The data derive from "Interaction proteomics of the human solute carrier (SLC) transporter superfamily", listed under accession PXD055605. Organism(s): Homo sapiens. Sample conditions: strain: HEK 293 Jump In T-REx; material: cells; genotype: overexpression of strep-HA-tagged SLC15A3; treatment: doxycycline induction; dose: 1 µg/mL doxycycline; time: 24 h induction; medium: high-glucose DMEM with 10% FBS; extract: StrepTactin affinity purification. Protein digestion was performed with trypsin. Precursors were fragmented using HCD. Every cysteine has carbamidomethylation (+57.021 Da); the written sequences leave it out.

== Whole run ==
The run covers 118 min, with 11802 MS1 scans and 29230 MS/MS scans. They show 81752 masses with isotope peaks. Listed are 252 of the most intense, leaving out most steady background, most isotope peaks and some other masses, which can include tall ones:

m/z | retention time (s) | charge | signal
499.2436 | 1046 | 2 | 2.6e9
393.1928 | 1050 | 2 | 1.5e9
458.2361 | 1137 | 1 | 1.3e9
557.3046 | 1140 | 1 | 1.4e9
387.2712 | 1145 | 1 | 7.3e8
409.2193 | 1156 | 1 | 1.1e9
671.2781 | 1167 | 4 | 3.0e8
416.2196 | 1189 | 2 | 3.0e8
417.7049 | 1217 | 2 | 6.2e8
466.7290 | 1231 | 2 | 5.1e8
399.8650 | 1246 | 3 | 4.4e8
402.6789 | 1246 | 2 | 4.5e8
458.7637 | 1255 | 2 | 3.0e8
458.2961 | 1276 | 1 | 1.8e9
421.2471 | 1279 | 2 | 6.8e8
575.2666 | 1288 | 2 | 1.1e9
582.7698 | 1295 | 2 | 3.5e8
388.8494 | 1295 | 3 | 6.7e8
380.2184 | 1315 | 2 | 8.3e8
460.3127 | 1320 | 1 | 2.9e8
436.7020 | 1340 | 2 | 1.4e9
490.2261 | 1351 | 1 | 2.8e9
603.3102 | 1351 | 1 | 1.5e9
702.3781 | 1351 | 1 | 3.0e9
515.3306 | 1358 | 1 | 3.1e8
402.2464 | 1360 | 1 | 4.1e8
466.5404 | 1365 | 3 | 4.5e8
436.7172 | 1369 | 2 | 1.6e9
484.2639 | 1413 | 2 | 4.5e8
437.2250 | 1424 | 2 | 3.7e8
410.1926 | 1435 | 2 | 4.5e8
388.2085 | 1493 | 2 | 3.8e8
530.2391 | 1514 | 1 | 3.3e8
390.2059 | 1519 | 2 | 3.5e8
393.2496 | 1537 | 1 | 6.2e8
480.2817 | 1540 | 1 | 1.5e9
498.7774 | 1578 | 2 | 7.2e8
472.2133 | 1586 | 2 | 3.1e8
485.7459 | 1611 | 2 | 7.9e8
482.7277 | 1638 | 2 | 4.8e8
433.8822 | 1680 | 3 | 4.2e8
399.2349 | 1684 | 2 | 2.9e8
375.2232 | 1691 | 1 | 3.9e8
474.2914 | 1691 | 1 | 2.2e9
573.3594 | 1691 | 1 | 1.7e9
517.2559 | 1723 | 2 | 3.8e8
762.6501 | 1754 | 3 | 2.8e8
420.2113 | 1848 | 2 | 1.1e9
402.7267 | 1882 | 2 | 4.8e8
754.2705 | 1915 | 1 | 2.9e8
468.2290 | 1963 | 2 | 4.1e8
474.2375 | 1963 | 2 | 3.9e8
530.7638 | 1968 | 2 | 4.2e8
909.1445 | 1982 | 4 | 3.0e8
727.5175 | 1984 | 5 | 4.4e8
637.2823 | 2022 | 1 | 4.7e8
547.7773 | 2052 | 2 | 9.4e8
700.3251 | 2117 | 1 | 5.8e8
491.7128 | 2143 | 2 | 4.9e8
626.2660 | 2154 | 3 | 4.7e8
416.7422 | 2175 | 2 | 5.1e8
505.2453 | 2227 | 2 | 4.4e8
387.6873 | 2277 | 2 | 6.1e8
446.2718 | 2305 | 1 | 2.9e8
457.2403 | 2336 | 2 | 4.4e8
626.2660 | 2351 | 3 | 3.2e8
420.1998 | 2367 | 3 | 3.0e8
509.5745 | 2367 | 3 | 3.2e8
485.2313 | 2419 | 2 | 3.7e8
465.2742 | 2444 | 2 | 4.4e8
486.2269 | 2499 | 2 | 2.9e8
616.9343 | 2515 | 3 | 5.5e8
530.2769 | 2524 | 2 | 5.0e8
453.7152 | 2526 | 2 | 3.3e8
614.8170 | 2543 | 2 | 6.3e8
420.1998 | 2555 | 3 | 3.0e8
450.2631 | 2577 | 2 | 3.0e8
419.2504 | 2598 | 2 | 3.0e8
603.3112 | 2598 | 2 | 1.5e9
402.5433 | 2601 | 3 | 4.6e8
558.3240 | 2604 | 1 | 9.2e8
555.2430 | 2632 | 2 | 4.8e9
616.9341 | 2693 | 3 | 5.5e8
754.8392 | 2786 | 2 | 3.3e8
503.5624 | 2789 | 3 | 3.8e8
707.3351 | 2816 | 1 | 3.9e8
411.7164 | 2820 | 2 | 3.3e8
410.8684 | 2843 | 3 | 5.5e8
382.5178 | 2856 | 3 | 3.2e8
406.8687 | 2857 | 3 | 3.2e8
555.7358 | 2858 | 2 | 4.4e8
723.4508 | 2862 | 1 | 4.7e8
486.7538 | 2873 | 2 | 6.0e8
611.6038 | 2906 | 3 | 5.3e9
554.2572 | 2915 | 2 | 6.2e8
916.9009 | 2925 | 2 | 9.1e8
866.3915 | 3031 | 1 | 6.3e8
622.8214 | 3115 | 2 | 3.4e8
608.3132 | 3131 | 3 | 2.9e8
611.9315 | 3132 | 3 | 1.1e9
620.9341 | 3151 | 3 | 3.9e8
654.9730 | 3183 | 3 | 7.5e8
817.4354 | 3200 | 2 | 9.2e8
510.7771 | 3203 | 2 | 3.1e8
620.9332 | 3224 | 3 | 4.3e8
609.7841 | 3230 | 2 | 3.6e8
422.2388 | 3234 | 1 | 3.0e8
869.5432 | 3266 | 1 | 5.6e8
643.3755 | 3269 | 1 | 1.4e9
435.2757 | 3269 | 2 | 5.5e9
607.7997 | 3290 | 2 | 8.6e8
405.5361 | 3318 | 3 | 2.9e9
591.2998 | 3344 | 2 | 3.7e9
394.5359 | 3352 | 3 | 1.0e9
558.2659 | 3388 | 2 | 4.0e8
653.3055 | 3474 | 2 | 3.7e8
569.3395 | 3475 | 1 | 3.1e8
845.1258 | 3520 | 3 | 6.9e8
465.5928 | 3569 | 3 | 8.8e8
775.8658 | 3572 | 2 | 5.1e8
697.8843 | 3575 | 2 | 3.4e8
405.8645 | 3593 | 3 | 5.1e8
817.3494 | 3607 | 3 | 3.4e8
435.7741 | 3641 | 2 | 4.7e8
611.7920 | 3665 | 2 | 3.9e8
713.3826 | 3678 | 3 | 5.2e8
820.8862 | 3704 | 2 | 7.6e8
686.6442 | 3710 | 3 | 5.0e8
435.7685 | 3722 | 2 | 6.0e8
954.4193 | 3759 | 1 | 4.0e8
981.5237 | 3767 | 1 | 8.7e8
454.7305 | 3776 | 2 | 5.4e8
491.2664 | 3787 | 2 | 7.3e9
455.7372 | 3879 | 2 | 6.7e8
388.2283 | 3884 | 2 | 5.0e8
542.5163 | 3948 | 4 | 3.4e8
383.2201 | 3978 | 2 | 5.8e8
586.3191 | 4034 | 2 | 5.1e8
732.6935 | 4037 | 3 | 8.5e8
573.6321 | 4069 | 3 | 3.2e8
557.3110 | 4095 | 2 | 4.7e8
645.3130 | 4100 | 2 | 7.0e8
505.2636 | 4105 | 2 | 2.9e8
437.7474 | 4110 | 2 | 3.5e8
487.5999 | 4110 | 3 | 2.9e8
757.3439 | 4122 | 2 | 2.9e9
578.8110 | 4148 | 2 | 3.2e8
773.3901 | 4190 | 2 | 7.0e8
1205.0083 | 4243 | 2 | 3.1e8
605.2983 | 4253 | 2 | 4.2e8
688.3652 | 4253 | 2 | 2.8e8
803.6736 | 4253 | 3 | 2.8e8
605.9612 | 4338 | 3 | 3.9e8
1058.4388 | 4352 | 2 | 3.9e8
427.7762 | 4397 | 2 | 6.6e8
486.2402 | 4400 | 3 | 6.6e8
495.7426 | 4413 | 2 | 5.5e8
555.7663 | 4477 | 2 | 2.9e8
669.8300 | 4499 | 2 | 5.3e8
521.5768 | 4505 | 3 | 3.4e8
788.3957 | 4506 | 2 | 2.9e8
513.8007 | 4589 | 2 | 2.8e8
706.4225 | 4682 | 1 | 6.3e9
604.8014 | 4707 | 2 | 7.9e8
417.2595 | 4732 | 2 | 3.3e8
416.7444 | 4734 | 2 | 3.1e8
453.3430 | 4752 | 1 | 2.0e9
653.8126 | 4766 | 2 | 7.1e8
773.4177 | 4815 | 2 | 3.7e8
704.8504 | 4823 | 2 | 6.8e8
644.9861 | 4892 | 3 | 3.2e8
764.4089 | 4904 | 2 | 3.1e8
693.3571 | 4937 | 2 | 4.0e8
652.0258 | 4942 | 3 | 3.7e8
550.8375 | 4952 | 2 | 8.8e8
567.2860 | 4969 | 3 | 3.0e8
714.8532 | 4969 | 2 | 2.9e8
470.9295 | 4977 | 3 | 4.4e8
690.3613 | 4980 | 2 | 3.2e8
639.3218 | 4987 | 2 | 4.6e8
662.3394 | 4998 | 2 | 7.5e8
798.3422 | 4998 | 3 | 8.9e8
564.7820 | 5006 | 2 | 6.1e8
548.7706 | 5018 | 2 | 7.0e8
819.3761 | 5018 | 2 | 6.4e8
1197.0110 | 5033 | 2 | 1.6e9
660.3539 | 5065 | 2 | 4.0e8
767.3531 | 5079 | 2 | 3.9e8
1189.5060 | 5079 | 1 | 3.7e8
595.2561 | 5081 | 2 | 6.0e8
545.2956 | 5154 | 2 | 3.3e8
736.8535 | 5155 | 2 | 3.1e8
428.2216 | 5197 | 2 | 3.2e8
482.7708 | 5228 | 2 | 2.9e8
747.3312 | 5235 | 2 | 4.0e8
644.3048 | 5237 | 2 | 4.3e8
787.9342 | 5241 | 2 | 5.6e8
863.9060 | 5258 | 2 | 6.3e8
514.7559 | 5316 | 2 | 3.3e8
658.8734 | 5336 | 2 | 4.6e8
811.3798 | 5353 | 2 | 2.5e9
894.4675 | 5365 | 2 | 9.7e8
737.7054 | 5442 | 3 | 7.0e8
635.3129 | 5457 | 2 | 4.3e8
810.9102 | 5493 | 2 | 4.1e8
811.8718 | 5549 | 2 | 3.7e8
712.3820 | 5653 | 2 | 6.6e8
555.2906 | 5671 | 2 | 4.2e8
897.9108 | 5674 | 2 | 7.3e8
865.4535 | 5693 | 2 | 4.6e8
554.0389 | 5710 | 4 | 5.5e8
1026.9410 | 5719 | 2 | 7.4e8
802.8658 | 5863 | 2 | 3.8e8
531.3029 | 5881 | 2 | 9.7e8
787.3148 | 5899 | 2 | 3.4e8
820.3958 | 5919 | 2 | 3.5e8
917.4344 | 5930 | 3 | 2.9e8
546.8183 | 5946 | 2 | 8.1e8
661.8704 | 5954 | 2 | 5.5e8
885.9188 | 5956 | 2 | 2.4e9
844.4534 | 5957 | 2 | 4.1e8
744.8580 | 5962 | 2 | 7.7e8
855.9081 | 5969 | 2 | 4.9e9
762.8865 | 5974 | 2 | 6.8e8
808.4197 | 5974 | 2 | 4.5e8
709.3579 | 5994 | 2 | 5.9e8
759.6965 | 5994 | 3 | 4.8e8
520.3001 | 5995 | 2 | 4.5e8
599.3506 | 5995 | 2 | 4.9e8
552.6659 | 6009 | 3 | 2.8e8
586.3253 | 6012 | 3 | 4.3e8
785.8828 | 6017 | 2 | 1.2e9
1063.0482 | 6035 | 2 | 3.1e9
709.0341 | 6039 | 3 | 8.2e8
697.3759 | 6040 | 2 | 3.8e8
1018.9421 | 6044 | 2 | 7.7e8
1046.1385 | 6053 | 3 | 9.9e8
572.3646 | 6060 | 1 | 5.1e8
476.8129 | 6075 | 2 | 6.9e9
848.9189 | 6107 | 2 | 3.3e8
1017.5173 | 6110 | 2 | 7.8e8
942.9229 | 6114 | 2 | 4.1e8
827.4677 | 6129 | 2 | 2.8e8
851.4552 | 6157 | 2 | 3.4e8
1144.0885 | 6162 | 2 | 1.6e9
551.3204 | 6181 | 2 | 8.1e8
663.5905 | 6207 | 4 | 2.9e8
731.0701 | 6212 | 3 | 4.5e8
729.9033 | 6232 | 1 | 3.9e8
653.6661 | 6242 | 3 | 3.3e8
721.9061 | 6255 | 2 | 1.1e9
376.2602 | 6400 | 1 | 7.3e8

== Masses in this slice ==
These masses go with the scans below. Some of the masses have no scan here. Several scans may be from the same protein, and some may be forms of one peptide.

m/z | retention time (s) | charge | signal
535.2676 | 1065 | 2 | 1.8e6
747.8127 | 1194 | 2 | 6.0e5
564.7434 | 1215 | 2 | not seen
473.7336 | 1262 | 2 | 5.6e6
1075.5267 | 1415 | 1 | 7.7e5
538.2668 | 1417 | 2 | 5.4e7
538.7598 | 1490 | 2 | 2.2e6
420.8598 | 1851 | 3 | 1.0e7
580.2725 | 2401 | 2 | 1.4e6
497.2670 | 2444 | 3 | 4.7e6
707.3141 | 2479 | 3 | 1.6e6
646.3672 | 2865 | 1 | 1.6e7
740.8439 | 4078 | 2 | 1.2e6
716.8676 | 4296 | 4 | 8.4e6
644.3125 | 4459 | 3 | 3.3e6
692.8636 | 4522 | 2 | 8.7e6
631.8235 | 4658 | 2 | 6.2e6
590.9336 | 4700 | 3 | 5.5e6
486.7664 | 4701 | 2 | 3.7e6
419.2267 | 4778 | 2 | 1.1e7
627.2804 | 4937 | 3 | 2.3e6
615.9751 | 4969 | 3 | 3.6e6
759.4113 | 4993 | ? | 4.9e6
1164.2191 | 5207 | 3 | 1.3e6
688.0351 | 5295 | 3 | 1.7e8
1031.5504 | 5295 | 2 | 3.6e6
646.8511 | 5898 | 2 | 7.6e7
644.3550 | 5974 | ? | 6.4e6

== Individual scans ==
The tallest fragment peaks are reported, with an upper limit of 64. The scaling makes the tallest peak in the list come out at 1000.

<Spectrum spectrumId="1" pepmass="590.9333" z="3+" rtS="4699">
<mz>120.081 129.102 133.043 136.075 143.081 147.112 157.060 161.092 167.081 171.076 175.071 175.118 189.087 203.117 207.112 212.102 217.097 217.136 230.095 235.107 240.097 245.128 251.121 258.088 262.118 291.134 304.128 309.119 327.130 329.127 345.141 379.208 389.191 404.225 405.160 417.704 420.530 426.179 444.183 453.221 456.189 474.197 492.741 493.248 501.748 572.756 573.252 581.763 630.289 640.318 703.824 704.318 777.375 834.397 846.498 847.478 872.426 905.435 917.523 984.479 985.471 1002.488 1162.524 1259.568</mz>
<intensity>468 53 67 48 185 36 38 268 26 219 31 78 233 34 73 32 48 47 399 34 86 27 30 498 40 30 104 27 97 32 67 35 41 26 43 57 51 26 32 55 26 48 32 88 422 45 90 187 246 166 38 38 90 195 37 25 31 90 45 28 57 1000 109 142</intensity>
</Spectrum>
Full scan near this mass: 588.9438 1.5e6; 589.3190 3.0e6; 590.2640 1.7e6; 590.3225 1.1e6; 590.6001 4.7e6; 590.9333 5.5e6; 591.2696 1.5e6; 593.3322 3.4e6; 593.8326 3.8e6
Leading candidate: unassigned

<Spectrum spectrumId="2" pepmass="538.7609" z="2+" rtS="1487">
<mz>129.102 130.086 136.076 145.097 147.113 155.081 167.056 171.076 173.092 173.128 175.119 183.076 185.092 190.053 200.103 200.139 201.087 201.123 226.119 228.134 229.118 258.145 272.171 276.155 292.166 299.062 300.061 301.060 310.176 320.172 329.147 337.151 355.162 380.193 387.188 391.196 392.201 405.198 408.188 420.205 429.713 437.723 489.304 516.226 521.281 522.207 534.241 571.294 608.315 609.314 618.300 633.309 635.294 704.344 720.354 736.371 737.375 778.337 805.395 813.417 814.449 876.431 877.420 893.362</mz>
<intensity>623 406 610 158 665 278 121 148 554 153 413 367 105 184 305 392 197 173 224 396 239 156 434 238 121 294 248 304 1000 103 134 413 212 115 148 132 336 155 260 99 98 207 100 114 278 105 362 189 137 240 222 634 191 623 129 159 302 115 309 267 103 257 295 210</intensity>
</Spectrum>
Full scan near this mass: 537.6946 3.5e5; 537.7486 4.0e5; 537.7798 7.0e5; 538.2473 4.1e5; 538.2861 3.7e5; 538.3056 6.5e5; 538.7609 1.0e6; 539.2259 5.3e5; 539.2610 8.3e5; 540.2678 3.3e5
Leading candidate: EAATAVEQ(+0.98)EK
Estimated confidence: near certain
From: BAG family molecular chaperone regulator 2 (BAG2, O95816)
Peak identities:
  147.11 y(1)+
  276.16 y(2)+
  405.20 y(3)+
  534.24 y(4)+
  633.31 y(5)+
  704.34 y(6)+
  805.40 y(7)+
  876.43 y(8)+
  201.09 b(2)+
  129.10 y(1)-H2O+
  130.09 y(1)-NH3+
  258.15 y(2)-H2O+
  387.19 y(3)-H2O+
  516.23 y(4)-H2O+
  429.71 y(8)-H2O++
  183.08 b(2)-H2O+
  355.16 b(4)-H2O+
  173.09 a(2)+

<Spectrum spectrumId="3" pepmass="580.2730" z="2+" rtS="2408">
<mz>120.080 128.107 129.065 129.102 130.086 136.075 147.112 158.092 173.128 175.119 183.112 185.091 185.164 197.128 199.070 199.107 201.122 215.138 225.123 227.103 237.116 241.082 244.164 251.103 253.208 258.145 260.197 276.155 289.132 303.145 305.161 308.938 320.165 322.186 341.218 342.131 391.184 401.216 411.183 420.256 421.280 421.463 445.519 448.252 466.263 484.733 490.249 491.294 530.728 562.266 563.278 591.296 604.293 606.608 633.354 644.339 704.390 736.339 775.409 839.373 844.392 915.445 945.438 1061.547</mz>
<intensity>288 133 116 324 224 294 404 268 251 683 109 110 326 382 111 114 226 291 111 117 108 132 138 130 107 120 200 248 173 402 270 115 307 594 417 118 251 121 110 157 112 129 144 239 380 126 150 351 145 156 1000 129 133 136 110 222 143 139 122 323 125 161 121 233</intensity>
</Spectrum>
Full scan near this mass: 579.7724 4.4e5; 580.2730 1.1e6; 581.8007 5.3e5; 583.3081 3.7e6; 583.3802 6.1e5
Leading candidate: unassigned

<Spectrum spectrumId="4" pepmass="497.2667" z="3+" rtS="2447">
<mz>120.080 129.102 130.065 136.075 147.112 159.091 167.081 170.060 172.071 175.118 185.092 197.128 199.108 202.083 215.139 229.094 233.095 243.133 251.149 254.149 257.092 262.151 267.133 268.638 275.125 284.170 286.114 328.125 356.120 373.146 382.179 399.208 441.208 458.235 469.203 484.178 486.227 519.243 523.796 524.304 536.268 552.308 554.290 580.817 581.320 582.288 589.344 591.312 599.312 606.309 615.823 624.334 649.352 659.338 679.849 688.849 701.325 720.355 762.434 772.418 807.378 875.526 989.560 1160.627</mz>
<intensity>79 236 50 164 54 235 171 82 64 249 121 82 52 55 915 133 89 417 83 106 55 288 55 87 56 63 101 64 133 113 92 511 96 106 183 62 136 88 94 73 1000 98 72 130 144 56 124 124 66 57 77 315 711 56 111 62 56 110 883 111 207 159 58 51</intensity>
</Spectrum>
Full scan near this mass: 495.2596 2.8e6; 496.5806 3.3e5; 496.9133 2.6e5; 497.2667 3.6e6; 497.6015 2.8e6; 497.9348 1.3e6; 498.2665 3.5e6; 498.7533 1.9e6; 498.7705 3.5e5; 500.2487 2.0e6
Leading candidate: IESGGGNILIHHSR
Estimated confidence: near certain
From: Protein MON2 homolog (MON2, Q7Z3U7)
Peak identities:
  175.12 y(1)+
  262.15 y(2)+
  399.21 y(3)+
  536.27 y(4)+
  268.64 y(4)++
  649.35 y(5)+
  762.43 y(6)+
  875.53 y(7)+
  989.56 y(8)+
  523.80 y(9)++
  552.31 y(10)++
  1160.63 y(11)+
  580.82 y(11)++
  624.33 y(12)++
  688.85 y(13)++
  243.13 b(2)+
  382.18 y(3)-NH3+
  519.24 y(4)-NH3+
  615.82 y(12)-NH3++
  679.85 y(13)-H2O++
  606.31 b(12)-NH3++
  215.14 a(2)+
  172.07 int. GN
  202.08 int. SGG
  229.09 int. GGN
  251.15 int. IH
  275.13 int. HH
  286.11 int. GGGN
  581.32 y(11)++ 13C

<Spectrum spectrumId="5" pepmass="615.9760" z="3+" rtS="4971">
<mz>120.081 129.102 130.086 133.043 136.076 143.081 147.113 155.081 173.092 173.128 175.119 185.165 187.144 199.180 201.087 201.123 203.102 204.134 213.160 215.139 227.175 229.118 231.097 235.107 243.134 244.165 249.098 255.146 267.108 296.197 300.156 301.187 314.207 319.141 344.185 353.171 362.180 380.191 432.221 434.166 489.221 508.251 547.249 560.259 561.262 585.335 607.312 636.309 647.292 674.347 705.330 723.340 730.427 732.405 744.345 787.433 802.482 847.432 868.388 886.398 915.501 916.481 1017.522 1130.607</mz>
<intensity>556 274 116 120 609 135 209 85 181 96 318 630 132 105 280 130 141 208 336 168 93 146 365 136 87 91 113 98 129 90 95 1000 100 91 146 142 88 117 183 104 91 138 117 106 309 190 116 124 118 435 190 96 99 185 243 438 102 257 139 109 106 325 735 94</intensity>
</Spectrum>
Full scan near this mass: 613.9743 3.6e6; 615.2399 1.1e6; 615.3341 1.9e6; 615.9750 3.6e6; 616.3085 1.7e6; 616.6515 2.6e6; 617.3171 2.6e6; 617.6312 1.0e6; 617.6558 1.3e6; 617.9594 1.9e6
Leading candidate: EHLQQSYIDFGNIPGK
Estimated confidence: near certain
From: NIPA-like protein 2 (NIPAL2, Q9H841)
Peak identities:
  147.11 y(1)+
  204.13 y(2)+
  301.19 y(3)+
  585.34 y(6)+
  732.41 y(7)+
  847.43 y(8)+
  267.11 b(2)+
  380.19 b(3)+
  508.25 b(4)+
  636.31 b(5)+
  723.34 b(6)+
  362.18 b(6)++
  886.40 b(7)+
  129.10 y(1)-H2O+
  130.09 y(1)-NH3+
  249.10 b(2)-H2O+
  705.33 b(6)-H2O+
  353.17 b(6)-H2O++
  868.39 b(7)-H2O+
  319.14 int. FGN
  432.22 int. FGNI
  434.17 int. DFGN
  120.08 Imm-F
  136.08 Imm-Y

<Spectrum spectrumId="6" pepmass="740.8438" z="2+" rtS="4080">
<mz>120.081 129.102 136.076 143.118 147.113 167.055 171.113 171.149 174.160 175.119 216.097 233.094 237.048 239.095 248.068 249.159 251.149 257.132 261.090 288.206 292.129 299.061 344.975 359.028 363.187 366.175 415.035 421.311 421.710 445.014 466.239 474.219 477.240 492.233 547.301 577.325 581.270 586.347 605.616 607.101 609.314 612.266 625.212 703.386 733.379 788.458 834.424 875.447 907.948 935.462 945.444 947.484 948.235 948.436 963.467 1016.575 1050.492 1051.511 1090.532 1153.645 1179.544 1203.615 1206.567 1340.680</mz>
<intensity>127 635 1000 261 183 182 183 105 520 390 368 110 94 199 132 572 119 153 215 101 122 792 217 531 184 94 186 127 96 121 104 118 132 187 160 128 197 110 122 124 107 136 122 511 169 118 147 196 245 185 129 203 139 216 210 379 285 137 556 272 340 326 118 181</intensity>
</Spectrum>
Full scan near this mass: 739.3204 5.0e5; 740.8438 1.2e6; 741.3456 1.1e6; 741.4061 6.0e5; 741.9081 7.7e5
Leading candidate: GLMEDTTQLETDK
Estimated confidence: near certain
From: Tumor necrosis factor receptor superfamily member 21 (TNFRSF21, O75509)
Peak identities:
  147.11 y(1)+
  363.19 y(3)+
  492.23 y(4)+
  733.38 y(6)+
  834.42 y(7)+
  935.46 y(8)+
  1050.49 y(9)+
  1179.54 y(10)+
  171.11 b(2)+
  129.10 y(1)-H2O+
  474.22 y(4)-H2O+
  581.27 y(10)-H2O++
  143.12 a(2)+

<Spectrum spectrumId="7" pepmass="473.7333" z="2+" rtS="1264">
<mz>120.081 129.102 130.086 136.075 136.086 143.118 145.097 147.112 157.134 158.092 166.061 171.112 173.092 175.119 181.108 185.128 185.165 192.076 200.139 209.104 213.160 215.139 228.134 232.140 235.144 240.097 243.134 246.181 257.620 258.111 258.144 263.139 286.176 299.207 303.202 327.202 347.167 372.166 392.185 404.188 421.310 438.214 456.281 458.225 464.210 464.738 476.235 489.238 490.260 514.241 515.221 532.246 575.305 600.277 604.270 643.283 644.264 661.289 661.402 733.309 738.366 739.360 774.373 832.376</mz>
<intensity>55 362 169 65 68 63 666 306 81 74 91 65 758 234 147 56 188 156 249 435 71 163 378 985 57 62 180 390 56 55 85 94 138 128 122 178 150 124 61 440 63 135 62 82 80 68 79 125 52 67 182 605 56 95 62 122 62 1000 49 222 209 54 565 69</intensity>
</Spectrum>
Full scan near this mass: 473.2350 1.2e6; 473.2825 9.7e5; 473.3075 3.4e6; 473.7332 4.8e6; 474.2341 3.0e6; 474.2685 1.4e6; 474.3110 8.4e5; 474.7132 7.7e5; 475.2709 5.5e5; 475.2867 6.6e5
Leading candidate: AHYVEAEK
Estimated confidence: near certain
From: Homeobox protein SIX1 (SIX1, Q15475)
Peak identities:
  147.11 y(1)+
  476.24 y(4)+
  575.31 y(5)+
  738.37 y(6)+
  438.21 y(7)++
  209.10 b(2)+
  372.17 b(3)+
  600.28 b(5)+
  129.10 y(1)-H2O+
  130.09 y(1)-NH3+
  258.14 y(2)-H2O+
  458.23 y(4)-H2O+
  181.11 a(2)+
  136.08 Imm-Y

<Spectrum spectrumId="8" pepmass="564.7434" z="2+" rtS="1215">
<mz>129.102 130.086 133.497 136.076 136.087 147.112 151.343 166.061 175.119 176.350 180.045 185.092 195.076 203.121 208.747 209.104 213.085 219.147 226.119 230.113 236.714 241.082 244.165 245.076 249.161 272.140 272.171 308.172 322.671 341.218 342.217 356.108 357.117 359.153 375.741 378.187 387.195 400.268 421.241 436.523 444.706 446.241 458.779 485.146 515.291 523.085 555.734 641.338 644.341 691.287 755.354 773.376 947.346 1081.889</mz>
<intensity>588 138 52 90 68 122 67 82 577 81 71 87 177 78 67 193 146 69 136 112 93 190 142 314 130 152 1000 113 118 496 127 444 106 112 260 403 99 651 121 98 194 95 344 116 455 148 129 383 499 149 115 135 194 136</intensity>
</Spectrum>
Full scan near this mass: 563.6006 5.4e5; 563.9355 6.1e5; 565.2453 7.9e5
Leading candidate: (-17.03)-QEDEEDKPR
Estimated confidence: near certain
From: Solute carrier family 38 member 10 (SLC38A10, Q9HBR0)
Peak identities:
  175.12 y(1)+
  272.17 y(2)+
  400.27 y(3)+
  515.29 y(4)+
  644.34 y(5)+
  322.67 y(5)++
  773.38 y(6)+
  387.20 y(6)++
  444.71 y(7)++
  241.08 b(2)+
  356.11 b(3)+
  485.15 b(4)+
  378.19 y(6)-H2O++
  213.09 a(2)+
  555.73 prec-H2O++
  245.08 int. ED

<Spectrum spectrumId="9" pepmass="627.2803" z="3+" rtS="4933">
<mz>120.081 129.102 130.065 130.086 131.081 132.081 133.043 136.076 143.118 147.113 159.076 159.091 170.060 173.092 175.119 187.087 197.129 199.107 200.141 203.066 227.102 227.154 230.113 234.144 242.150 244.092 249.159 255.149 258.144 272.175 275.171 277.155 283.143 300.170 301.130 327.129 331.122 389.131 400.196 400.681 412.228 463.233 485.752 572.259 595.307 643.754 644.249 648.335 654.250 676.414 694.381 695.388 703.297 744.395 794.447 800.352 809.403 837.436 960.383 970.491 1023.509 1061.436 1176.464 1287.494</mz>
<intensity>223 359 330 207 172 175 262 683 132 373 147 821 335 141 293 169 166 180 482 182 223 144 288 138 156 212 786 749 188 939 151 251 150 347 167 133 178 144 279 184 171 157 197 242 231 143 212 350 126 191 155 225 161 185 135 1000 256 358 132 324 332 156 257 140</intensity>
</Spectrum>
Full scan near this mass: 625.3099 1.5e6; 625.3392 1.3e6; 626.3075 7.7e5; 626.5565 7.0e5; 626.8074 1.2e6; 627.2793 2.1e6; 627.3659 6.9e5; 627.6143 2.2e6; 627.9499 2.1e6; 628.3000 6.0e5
Leading candidate: WLYIQDTCPMCHQK
Estimated confidence: near certain
From: E3 ubiquitin-protein ligase RNF139 (RNF139, Q8WU17)
Peak identities:
  147.11 y(1)+
  275.17 y(2)+
  412.23 y(3)+
  572.26 y(4)+
  703.30 y(5)+
  800.35 y(6)+
  400.68 y(6)++
  960.38 y(7)+
  1061.44 y(8)+
  1176.46 y(9)+
  300.17 b(2)+
  463.23 b(3)+
  129.10 y(1)-H2O+
  130.09 y(1)-NH3+
  258.14 y(2)-NH3+
  1287.49 y(10)-NH3+
  643.75 y(10)-H2O++
  644.25 y(10)-NH3++
  272.18 a(2)+
  389.13 int. CPM
  654.25 int. PMCHQ
  133.04 Imm-C(cam)
  136.08 Imm-Y
  159.09 Imm-W

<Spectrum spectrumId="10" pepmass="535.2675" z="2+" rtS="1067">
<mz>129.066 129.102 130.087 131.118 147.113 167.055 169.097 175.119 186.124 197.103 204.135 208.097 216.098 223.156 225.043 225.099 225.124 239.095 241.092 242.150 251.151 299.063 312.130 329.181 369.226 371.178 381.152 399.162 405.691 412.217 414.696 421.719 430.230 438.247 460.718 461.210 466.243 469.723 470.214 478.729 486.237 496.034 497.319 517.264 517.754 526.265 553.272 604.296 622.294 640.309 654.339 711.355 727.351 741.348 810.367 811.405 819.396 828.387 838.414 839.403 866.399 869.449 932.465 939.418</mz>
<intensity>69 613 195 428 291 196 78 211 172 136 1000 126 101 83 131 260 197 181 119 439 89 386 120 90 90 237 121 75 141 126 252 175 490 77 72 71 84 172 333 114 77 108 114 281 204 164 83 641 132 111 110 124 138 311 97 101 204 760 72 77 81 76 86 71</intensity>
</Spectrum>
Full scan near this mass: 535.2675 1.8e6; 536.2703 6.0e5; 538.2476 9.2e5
Leading candidate: LQSHSSPEGK
Estimated confidence: near certain
From: Probable thioesterase PNKD (PNKD, Q8N490)
Peak identities:
  147.11 y(1)+
  204.14 y(2)+
  430.23 y(4)+
  517.26 y(5)+
  604.30 y(6)+
  741.35 y(7)+
  371.18 y(7)++
  828.39 y(8)+
  414.70 y(8)++
  478.73 y(9)++
  242.15 b(2)+
  329.18 b(3)+
  466.24 b(4)+
  553.27 b(5)+
  640.31 b(6)+
  866.40 b(8)+
  129.10 y(1)-H2O+
  130.09 y(1)-NH3+
  186.12 y(2)-H2O+
  412.22 y(4)-H2O+
  810.37 y(8)-H2O+
  405.69 y(8)-H2O++
  939.42 y(9)-NH3+
  469.72 y(9)-H2O++
  470.21 y(9)-NH3++
  225.12 b(2)-NH3+
  622.29 b(6)-H2O+
  438.25 a(4)+
  526.27 prec-H2O++
  197.10 int. SH-CO
  216.10 int. QS
  225.10 int. SH
  312.13 int. SHS
  399.16 int. SHSS

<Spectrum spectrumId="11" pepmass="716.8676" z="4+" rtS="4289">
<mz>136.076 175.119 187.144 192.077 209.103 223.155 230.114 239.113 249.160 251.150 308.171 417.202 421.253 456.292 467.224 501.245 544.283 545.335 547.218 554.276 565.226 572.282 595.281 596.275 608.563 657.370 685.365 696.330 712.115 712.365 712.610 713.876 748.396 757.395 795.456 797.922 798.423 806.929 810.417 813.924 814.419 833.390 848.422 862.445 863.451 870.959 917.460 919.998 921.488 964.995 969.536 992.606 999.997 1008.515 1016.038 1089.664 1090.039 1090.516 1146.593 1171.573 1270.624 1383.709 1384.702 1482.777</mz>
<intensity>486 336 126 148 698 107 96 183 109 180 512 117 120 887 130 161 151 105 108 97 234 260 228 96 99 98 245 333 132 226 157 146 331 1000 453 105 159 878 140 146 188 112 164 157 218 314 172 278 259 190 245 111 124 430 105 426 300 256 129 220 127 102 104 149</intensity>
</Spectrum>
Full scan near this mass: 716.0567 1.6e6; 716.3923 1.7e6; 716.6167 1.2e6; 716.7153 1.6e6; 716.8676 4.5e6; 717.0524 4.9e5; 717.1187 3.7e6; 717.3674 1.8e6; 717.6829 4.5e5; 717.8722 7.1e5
Leading candidate: unknown

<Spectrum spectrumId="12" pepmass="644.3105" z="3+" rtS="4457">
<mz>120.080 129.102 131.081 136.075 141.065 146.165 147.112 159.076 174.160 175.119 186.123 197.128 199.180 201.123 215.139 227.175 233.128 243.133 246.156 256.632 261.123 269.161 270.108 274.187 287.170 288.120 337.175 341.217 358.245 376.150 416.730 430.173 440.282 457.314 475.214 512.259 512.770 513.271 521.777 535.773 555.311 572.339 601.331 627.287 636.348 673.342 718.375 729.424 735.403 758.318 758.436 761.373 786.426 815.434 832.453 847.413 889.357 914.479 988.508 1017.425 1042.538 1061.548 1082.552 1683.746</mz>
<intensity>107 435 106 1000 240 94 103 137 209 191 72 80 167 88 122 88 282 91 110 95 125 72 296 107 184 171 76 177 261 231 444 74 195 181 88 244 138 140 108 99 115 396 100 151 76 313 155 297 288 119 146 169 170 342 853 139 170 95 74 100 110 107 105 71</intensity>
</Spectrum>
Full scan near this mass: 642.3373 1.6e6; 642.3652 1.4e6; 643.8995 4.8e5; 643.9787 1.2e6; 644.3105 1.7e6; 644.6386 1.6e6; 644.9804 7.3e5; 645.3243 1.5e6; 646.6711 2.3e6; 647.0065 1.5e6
Leading candidate: RPFSQGLQQMMDHEAR
Estimated confidence: very likely
From: Mitochondrial inner membrane m-AAA protease component paraplegin (SPG7, Q9UQ90)
Peak identities:
  175.12 y(1)+
  246.16 y(2)+
  512.26 y(4)+
  256.63 y(4)++
  627.29 y(5)+
  758.32 y(6)+
  889.36 y(7)+
  1017.43 y(8)+
  673.34 b(6)+
  337.18 b(6)++
  786.43 b(7)+
  914.48 b(8)+
  1042.54 b(9)+
  521.78 b(9)++
  512.77 b(9)-H2O++
  758.44 a(7)+
  120.08 Imm-F
  513.27 b(9)-H2O++ 13C

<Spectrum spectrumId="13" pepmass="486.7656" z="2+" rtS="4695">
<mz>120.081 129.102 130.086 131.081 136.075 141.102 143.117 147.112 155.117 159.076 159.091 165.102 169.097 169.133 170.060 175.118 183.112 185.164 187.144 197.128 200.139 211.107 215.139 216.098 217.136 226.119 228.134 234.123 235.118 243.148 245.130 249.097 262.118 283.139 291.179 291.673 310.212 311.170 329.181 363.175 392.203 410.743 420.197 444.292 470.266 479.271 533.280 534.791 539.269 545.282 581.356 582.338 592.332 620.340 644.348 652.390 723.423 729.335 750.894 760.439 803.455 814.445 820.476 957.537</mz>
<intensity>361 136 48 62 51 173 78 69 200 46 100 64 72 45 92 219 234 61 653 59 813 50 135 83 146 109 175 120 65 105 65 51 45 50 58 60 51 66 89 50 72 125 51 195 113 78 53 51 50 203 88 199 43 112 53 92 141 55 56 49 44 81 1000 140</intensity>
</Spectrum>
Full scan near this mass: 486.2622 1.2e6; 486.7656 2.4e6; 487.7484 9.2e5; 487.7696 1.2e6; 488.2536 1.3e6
Leading candidate: SAGLVPSWR
Estimated confidence: very likely
From: Ubiquitin carboxyl-terminal hydrolase 54 (USP54, Q70EL1)
Peak identities:
  175.12 y(1)+
  545.28 y(4)+
  644.35 y(5)+
  159.08 b(2)+
  216.10 b(3)+
  329.18 b(4)+
  311.17 b(4)-H2O+
  131.08 a(2)+
  159.09 Imm-W

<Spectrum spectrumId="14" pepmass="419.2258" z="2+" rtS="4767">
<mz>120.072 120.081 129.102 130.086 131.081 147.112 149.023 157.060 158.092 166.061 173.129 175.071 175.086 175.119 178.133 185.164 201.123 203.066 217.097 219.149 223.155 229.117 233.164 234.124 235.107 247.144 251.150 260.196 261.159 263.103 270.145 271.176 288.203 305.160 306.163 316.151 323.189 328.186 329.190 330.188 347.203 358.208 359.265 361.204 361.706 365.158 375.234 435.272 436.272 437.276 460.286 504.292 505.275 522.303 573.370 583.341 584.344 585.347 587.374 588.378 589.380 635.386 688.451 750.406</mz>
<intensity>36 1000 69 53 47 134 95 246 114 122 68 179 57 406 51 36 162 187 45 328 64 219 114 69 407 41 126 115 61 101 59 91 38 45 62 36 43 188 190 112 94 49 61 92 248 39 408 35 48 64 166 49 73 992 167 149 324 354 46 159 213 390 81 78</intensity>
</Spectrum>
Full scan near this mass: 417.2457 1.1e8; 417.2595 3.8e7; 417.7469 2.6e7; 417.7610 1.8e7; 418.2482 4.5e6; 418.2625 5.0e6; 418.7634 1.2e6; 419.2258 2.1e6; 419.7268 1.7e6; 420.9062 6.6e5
Leading candidate: DLSSIFR
Estimated confidence: very likely
From: Putative uncharacterized protein FLJ43944 (Q6ZRG5) (or a close relative)
Peak identities:
  175.12 y(1)+
  435.27 y(3)+
  522.30 y(4)+
  361.71 y(6)++
  229.12 b(2)+
  316.15 b(3)+
  158.09 y(1)-NH3+
  305.16 y(2)-NH3+
  504.29 y(4)-H2O+
  505.28 y(4)-NH3+
  201.12 a(2)+
  120.08 Imm-F

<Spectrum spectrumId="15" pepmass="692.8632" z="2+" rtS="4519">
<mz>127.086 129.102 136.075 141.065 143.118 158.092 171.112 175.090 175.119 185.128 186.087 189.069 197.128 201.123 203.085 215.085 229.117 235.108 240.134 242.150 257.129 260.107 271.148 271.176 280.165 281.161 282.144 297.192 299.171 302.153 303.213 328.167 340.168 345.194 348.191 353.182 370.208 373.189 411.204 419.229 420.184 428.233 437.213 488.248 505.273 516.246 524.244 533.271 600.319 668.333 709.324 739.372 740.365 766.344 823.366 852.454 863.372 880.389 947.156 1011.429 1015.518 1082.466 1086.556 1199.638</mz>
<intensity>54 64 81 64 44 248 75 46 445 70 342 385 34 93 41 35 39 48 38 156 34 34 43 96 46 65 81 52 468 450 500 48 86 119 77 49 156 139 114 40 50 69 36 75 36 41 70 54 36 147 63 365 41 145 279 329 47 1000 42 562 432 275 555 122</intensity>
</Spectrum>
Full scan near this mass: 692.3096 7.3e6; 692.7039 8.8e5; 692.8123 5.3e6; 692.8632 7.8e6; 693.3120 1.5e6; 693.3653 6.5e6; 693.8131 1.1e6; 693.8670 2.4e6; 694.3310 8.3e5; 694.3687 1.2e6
Leading candidate: no confident match

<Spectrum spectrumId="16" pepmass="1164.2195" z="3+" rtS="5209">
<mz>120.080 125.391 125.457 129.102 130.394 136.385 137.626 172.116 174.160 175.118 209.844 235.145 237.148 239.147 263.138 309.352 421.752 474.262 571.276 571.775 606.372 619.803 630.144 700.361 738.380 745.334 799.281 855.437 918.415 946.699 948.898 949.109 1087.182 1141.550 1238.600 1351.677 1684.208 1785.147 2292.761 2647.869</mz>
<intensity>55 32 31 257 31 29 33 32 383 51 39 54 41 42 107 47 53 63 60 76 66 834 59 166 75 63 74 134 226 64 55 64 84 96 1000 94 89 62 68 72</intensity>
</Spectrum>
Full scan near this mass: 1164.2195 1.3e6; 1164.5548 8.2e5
Leading candidate: VYIEDDIKDNSNVSNNNGFIPPNETPEEAVR at M+1
Estimated confidence: toss-up
Alternatives: VYIEDDIKDNSNVSNNN(+0.98)GFIPPNETPEEAVR - long shot
The extra dalton could be deamidation or an isotope peak.
From: E3 ubiquitin-protein ligase RNF139 (RNF139, Q8WU17), if the peptide is right
Peak identities (top candidate):
  175.12 y(1)+
  474.26 y(4)+
  700.36 y(6)+
  1141.55 y(10)+
  571.28 y(10)++
  1238.60 y(11)+
  619.80 y(11)++
  1351.68 y(12)+
  263.14 b(2)+
  235.15 a(2)+
  120.08 Imm-F
  571.78 y(10)++ 13C

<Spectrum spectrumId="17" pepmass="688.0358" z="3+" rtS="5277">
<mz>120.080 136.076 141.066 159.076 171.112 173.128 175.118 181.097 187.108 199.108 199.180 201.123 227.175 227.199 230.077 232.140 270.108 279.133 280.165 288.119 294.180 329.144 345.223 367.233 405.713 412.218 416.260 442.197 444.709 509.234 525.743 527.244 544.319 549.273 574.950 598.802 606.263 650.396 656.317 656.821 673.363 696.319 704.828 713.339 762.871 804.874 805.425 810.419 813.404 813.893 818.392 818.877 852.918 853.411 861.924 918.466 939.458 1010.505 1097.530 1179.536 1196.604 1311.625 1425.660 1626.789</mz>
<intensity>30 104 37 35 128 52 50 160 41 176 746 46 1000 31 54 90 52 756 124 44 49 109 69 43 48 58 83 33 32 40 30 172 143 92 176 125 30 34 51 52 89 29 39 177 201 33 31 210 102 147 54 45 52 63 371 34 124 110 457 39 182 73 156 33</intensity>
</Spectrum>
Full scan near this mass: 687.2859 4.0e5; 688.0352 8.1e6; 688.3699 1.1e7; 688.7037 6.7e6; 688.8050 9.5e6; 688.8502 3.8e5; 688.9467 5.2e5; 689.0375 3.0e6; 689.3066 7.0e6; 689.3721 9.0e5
Leading candidate: ILPLTVCKMHVLHCQGR
Estimated confidence: very likely
From: Complement component C7 (C7, P10643)
Peak identities:
  175.12 y(1)+
  232.14 y(2)+
  329.14 y(5)++
  1425.66 y(11)+
  713.34 y(11)++
  762.87 y(12)++
  813.40 y(13)++
  918.47 y(15)++
  227.18 b(2)+
  704.83 y(11)-NH3++
  804.87 y(13)-NH3++
  199.18 a(2)+

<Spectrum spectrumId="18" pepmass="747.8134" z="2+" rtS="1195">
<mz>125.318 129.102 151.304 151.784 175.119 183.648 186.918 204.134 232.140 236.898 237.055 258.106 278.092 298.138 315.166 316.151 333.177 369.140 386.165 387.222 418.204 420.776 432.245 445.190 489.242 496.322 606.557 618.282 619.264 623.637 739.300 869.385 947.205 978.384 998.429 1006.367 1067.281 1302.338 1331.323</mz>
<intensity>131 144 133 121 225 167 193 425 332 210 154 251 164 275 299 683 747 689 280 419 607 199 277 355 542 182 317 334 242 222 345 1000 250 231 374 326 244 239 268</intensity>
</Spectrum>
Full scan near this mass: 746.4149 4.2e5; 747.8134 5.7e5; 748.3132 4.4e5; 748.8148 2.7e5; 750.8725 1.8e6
Leading candidate: (-17.03)-QEQQEGGHEAGEGR
Estimated confidence: near certain
From: F-box only protein 31 (FBXO31, Q5XUX0)
Peak identities:
  175.12 y(1)+
  232.14 y(2)+
  418.20 y(4)+
  489.24 y(5)+
  618.28 y(6)+
  869.39 y(9)+
  998.43 y(10)+
  369.14 b(3)+
  619.26 y(12)-NH3++
  739.30 prec-NH3++
  258.11 int. EAG
  386.17 int. EQQ

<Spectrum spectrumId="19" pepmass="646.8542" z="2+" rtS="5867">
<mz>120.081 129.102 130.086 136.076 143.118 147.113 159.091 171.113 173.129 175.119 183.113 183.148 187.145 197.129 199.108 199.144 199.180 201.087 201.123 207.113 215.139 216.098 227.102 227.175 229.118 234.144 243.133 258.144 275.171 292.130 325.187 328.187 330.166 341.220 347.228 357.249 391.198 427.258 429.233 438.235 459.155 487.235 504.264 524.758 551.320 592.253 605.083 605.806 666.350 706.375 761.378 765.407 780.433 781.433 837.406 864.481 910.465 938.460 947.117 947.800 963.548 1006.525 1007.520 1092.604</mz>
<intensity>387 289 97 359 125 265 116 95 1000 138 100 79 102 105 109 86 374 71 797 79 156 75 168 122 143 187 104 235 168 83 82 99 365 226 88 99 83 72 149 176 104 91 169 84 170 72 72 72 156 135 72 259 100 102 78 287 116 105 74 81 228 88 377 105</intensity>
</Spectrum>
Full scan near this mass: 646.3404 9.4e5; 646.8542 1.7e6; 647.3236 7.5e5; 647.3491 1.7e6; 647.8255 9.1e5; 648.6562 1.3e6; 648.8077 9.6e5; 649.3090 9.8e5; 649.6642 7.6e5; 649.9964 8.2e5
Leading candidate: SLEVVVDLYQK
Estimated confidence: very likely
From: Protein MON2 homolog (MON2, Q7Z3U7)
Peak identities:
  147.11 y(1)+
  275.17 y(2)+
  438.24 y(3)+
  551.32 y(4)+
  666.35 y(5)+
  765.41 y(6)+
  864.48 y(7)+
  963.55 y(8)+
  1092.60 y(9)+
  201.12 b(2)+
  330.17 b(3)+
  429.23 b(4)+
  129.10 y(1)-H2O+
  130.09 y(1)-NH3+
  258.14 y(2)-NH3+
  183.11 b(2)-H2O+
  173.13 a(2)+
  199.14 int. VV
  215.14 int. LE-CO
  229.12 int. EV
  243.13 int. LE
  292.13 int. YQ
  328.19 int. EVV
  427.26 int. EVVV
  136.08 Imm-Y

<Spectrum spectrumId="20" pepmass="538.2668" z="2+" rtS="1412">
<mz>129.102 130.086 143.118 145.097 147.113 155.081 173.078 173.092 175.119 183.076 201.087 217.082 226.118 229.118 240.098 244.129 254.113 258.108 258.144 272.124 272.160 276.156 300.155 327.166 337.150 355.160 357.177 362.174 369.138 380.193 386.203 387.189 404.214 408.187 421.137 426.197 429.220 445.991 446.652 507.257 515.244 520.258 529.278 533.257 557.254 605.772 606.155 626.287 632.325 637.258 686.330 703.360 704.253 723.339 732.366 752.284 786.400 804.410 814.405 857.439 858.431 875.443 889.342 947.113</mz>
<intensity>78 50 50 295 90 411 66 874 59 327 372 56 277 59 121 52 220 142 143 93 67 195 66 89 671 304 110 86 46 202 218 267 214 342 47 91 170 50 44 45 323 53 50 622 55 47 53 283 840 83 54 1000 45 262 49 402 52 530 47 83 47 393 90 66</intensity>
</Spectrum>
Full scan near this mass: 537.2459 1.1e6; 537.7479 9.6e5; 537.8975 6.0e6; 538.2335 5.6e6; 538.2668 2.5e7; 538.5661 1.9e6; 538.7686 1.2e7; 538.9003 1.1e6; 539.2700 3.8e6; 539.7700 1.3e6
Relative to scan 2, the neutral mass is about 0.99 Da lighter. Recurring here: that scan's b(2)+, y(1)+ and y(2)+. Moved by the same mass: that scan's y(3)+ to 404.21, y(4)+ to 533.26, y(5)+ to 632.33, y(6)+ to 703.36, y(7)+ to 804.41.
Leading candidate: EAATAVEQEK
Estimated confidence: near certain
From: BAG family molecular chaperone regulator 2 (BAG2, O95816)
Peak identities:
  147.11 y(1)+
  276.16 y(2)+
  404.21 y(3)+
  533.26 y(4)+
  632.33 y(5)+
  703.36 y(6)+
  804.41 y(7)+
  875.44 y(8)+
  201.09 b(2)+
  272.12 b(3)+
  129.10 y(1)-H2O+
  130.09 y(1)-NH3+
  258.14 y(2)-H2O+
  386.20 y(3)-H2O+
  387.19 y(3)-NH3+
  515.24 y(4)-H2O+
  686.33 y(6)-NH3+
  786.40 y(7)-H2O+
  857.44 y(8)-H2O+
  429.22 y(8)-H2O++
  183.08 b(2)-H2O+
  254.11 b(3)-H2O+
  355.16 b(4)-H2O+
  426.20 b(5)-H2O+
  173.09 a(2)+
  244.13 a(3)+
  229.12 int. VE
  240.10 int. EQ-H2O
  258.11 int. EQ
  272.16 int. TAV
  300.16 int. AVE
  357.18 int. VEQ

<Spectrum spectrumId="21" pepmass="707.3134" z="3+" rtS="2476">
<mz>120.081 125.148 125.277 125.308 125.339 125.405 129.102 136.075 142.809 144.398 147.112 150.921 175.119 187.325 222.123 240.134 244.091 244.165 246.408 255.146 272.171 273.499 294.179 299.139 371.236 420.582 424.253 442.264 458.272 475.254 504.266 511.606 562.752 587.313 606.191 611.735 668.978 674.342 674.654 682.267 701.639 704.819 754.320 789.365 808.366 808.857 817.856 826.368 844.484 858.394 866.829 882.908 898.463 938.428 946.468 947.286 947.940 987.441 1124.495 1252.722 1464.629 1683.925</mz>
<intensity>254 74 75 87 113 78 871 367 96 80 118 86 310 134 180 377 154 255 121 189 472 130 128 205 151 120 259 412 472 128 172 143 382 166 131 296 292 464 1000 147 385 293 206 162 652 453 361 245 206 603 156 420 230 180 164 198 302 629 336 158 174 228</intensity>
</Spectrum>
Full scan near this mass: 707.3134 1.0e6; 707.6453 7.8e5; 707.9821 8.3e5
Leading candidate: unknown

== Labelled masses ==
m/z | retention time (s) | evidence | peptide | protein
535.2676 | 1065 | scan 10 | LQSHSSPEGK | PNKD
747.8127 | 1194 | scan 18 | (-17.03)-QEQQEGGHEAGEGR | FBXO31
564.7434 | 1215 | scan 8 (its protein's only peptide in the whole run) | (-17.03)-QEDEEDKPR | SLC38A10 (rests on one peptide)
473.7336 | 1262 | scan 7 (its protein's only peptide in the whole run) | AHYVEAEK | SIX1 (rests on one peptide)
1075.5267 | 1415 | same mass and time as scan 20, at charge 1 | EAATAVEQEK | BAG2
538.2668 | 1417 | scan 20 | EAATAVEQEK | BAG2
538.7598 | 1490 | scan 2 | EAATAVEQ(+0.98)EK | BAG2
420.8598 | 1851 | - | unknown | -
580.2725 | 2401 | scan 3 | unknown | -
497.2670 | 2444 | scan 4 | IESGGGNILIHHSR | MON2
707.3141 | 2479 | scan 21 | unknown | -
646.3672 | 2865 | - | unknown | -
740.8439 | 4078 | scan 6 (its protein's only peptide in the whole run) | GLMEDTTQLETDK | TNFRSF21 (rests on one peptide)
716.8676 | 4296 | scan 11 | unknown | -
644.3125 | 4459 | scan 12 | RPFSQGLQQMMDHEAR | SPG7
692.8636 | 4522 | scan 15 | unknown | -
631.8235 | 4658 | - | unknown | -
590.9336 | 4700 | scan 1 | unknown | -
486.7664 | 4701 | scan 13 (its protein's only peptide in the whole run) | SAGLVPSWR | USP54 (rests on one peptide)
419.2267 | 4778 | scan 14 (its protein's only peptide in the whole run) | DLSSIFR | Putative uncharacterized protein FLJ43944 (Q6ZRG5) (or a close relative) (rests on one peptide)
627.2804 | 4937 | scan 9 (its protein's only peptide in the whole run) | WLYIQDTCPMCHQK | RNF139 (rests on one peptide)
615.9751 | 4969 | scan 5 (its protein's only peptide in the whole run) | EHLQQSYIDFGNIPGK | NIPAL2 (rests on one peptide)
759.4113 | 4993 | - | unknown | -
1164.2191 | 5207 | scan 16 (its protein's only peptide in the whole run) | VYIEDDIKDNSNVSNNNGFIPPNETPEEAVR at M+1 (uncertain) | RNF139, if the peptide is right (rests on one peptide)
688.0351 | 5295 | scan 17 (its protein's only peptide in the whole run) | ILPLTVCKMHVLHCQGR | C7 (rests on one peptide)
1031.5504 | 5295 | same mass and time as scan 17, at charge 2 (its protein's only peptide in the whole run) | ILPLTVCKMHVLHCQGR | C7 (rests on one peptide)
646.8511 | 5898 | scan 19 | SLEVVVDLYQK | MON2
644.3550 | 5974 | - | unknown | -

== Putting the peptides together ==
- Scans 4 and 19: 2 peptides of Protein MON2 homolog (MON2, Q7Z3U7). These scans cover residues 1091-1104 and 1413-1423 of its 1717 residues.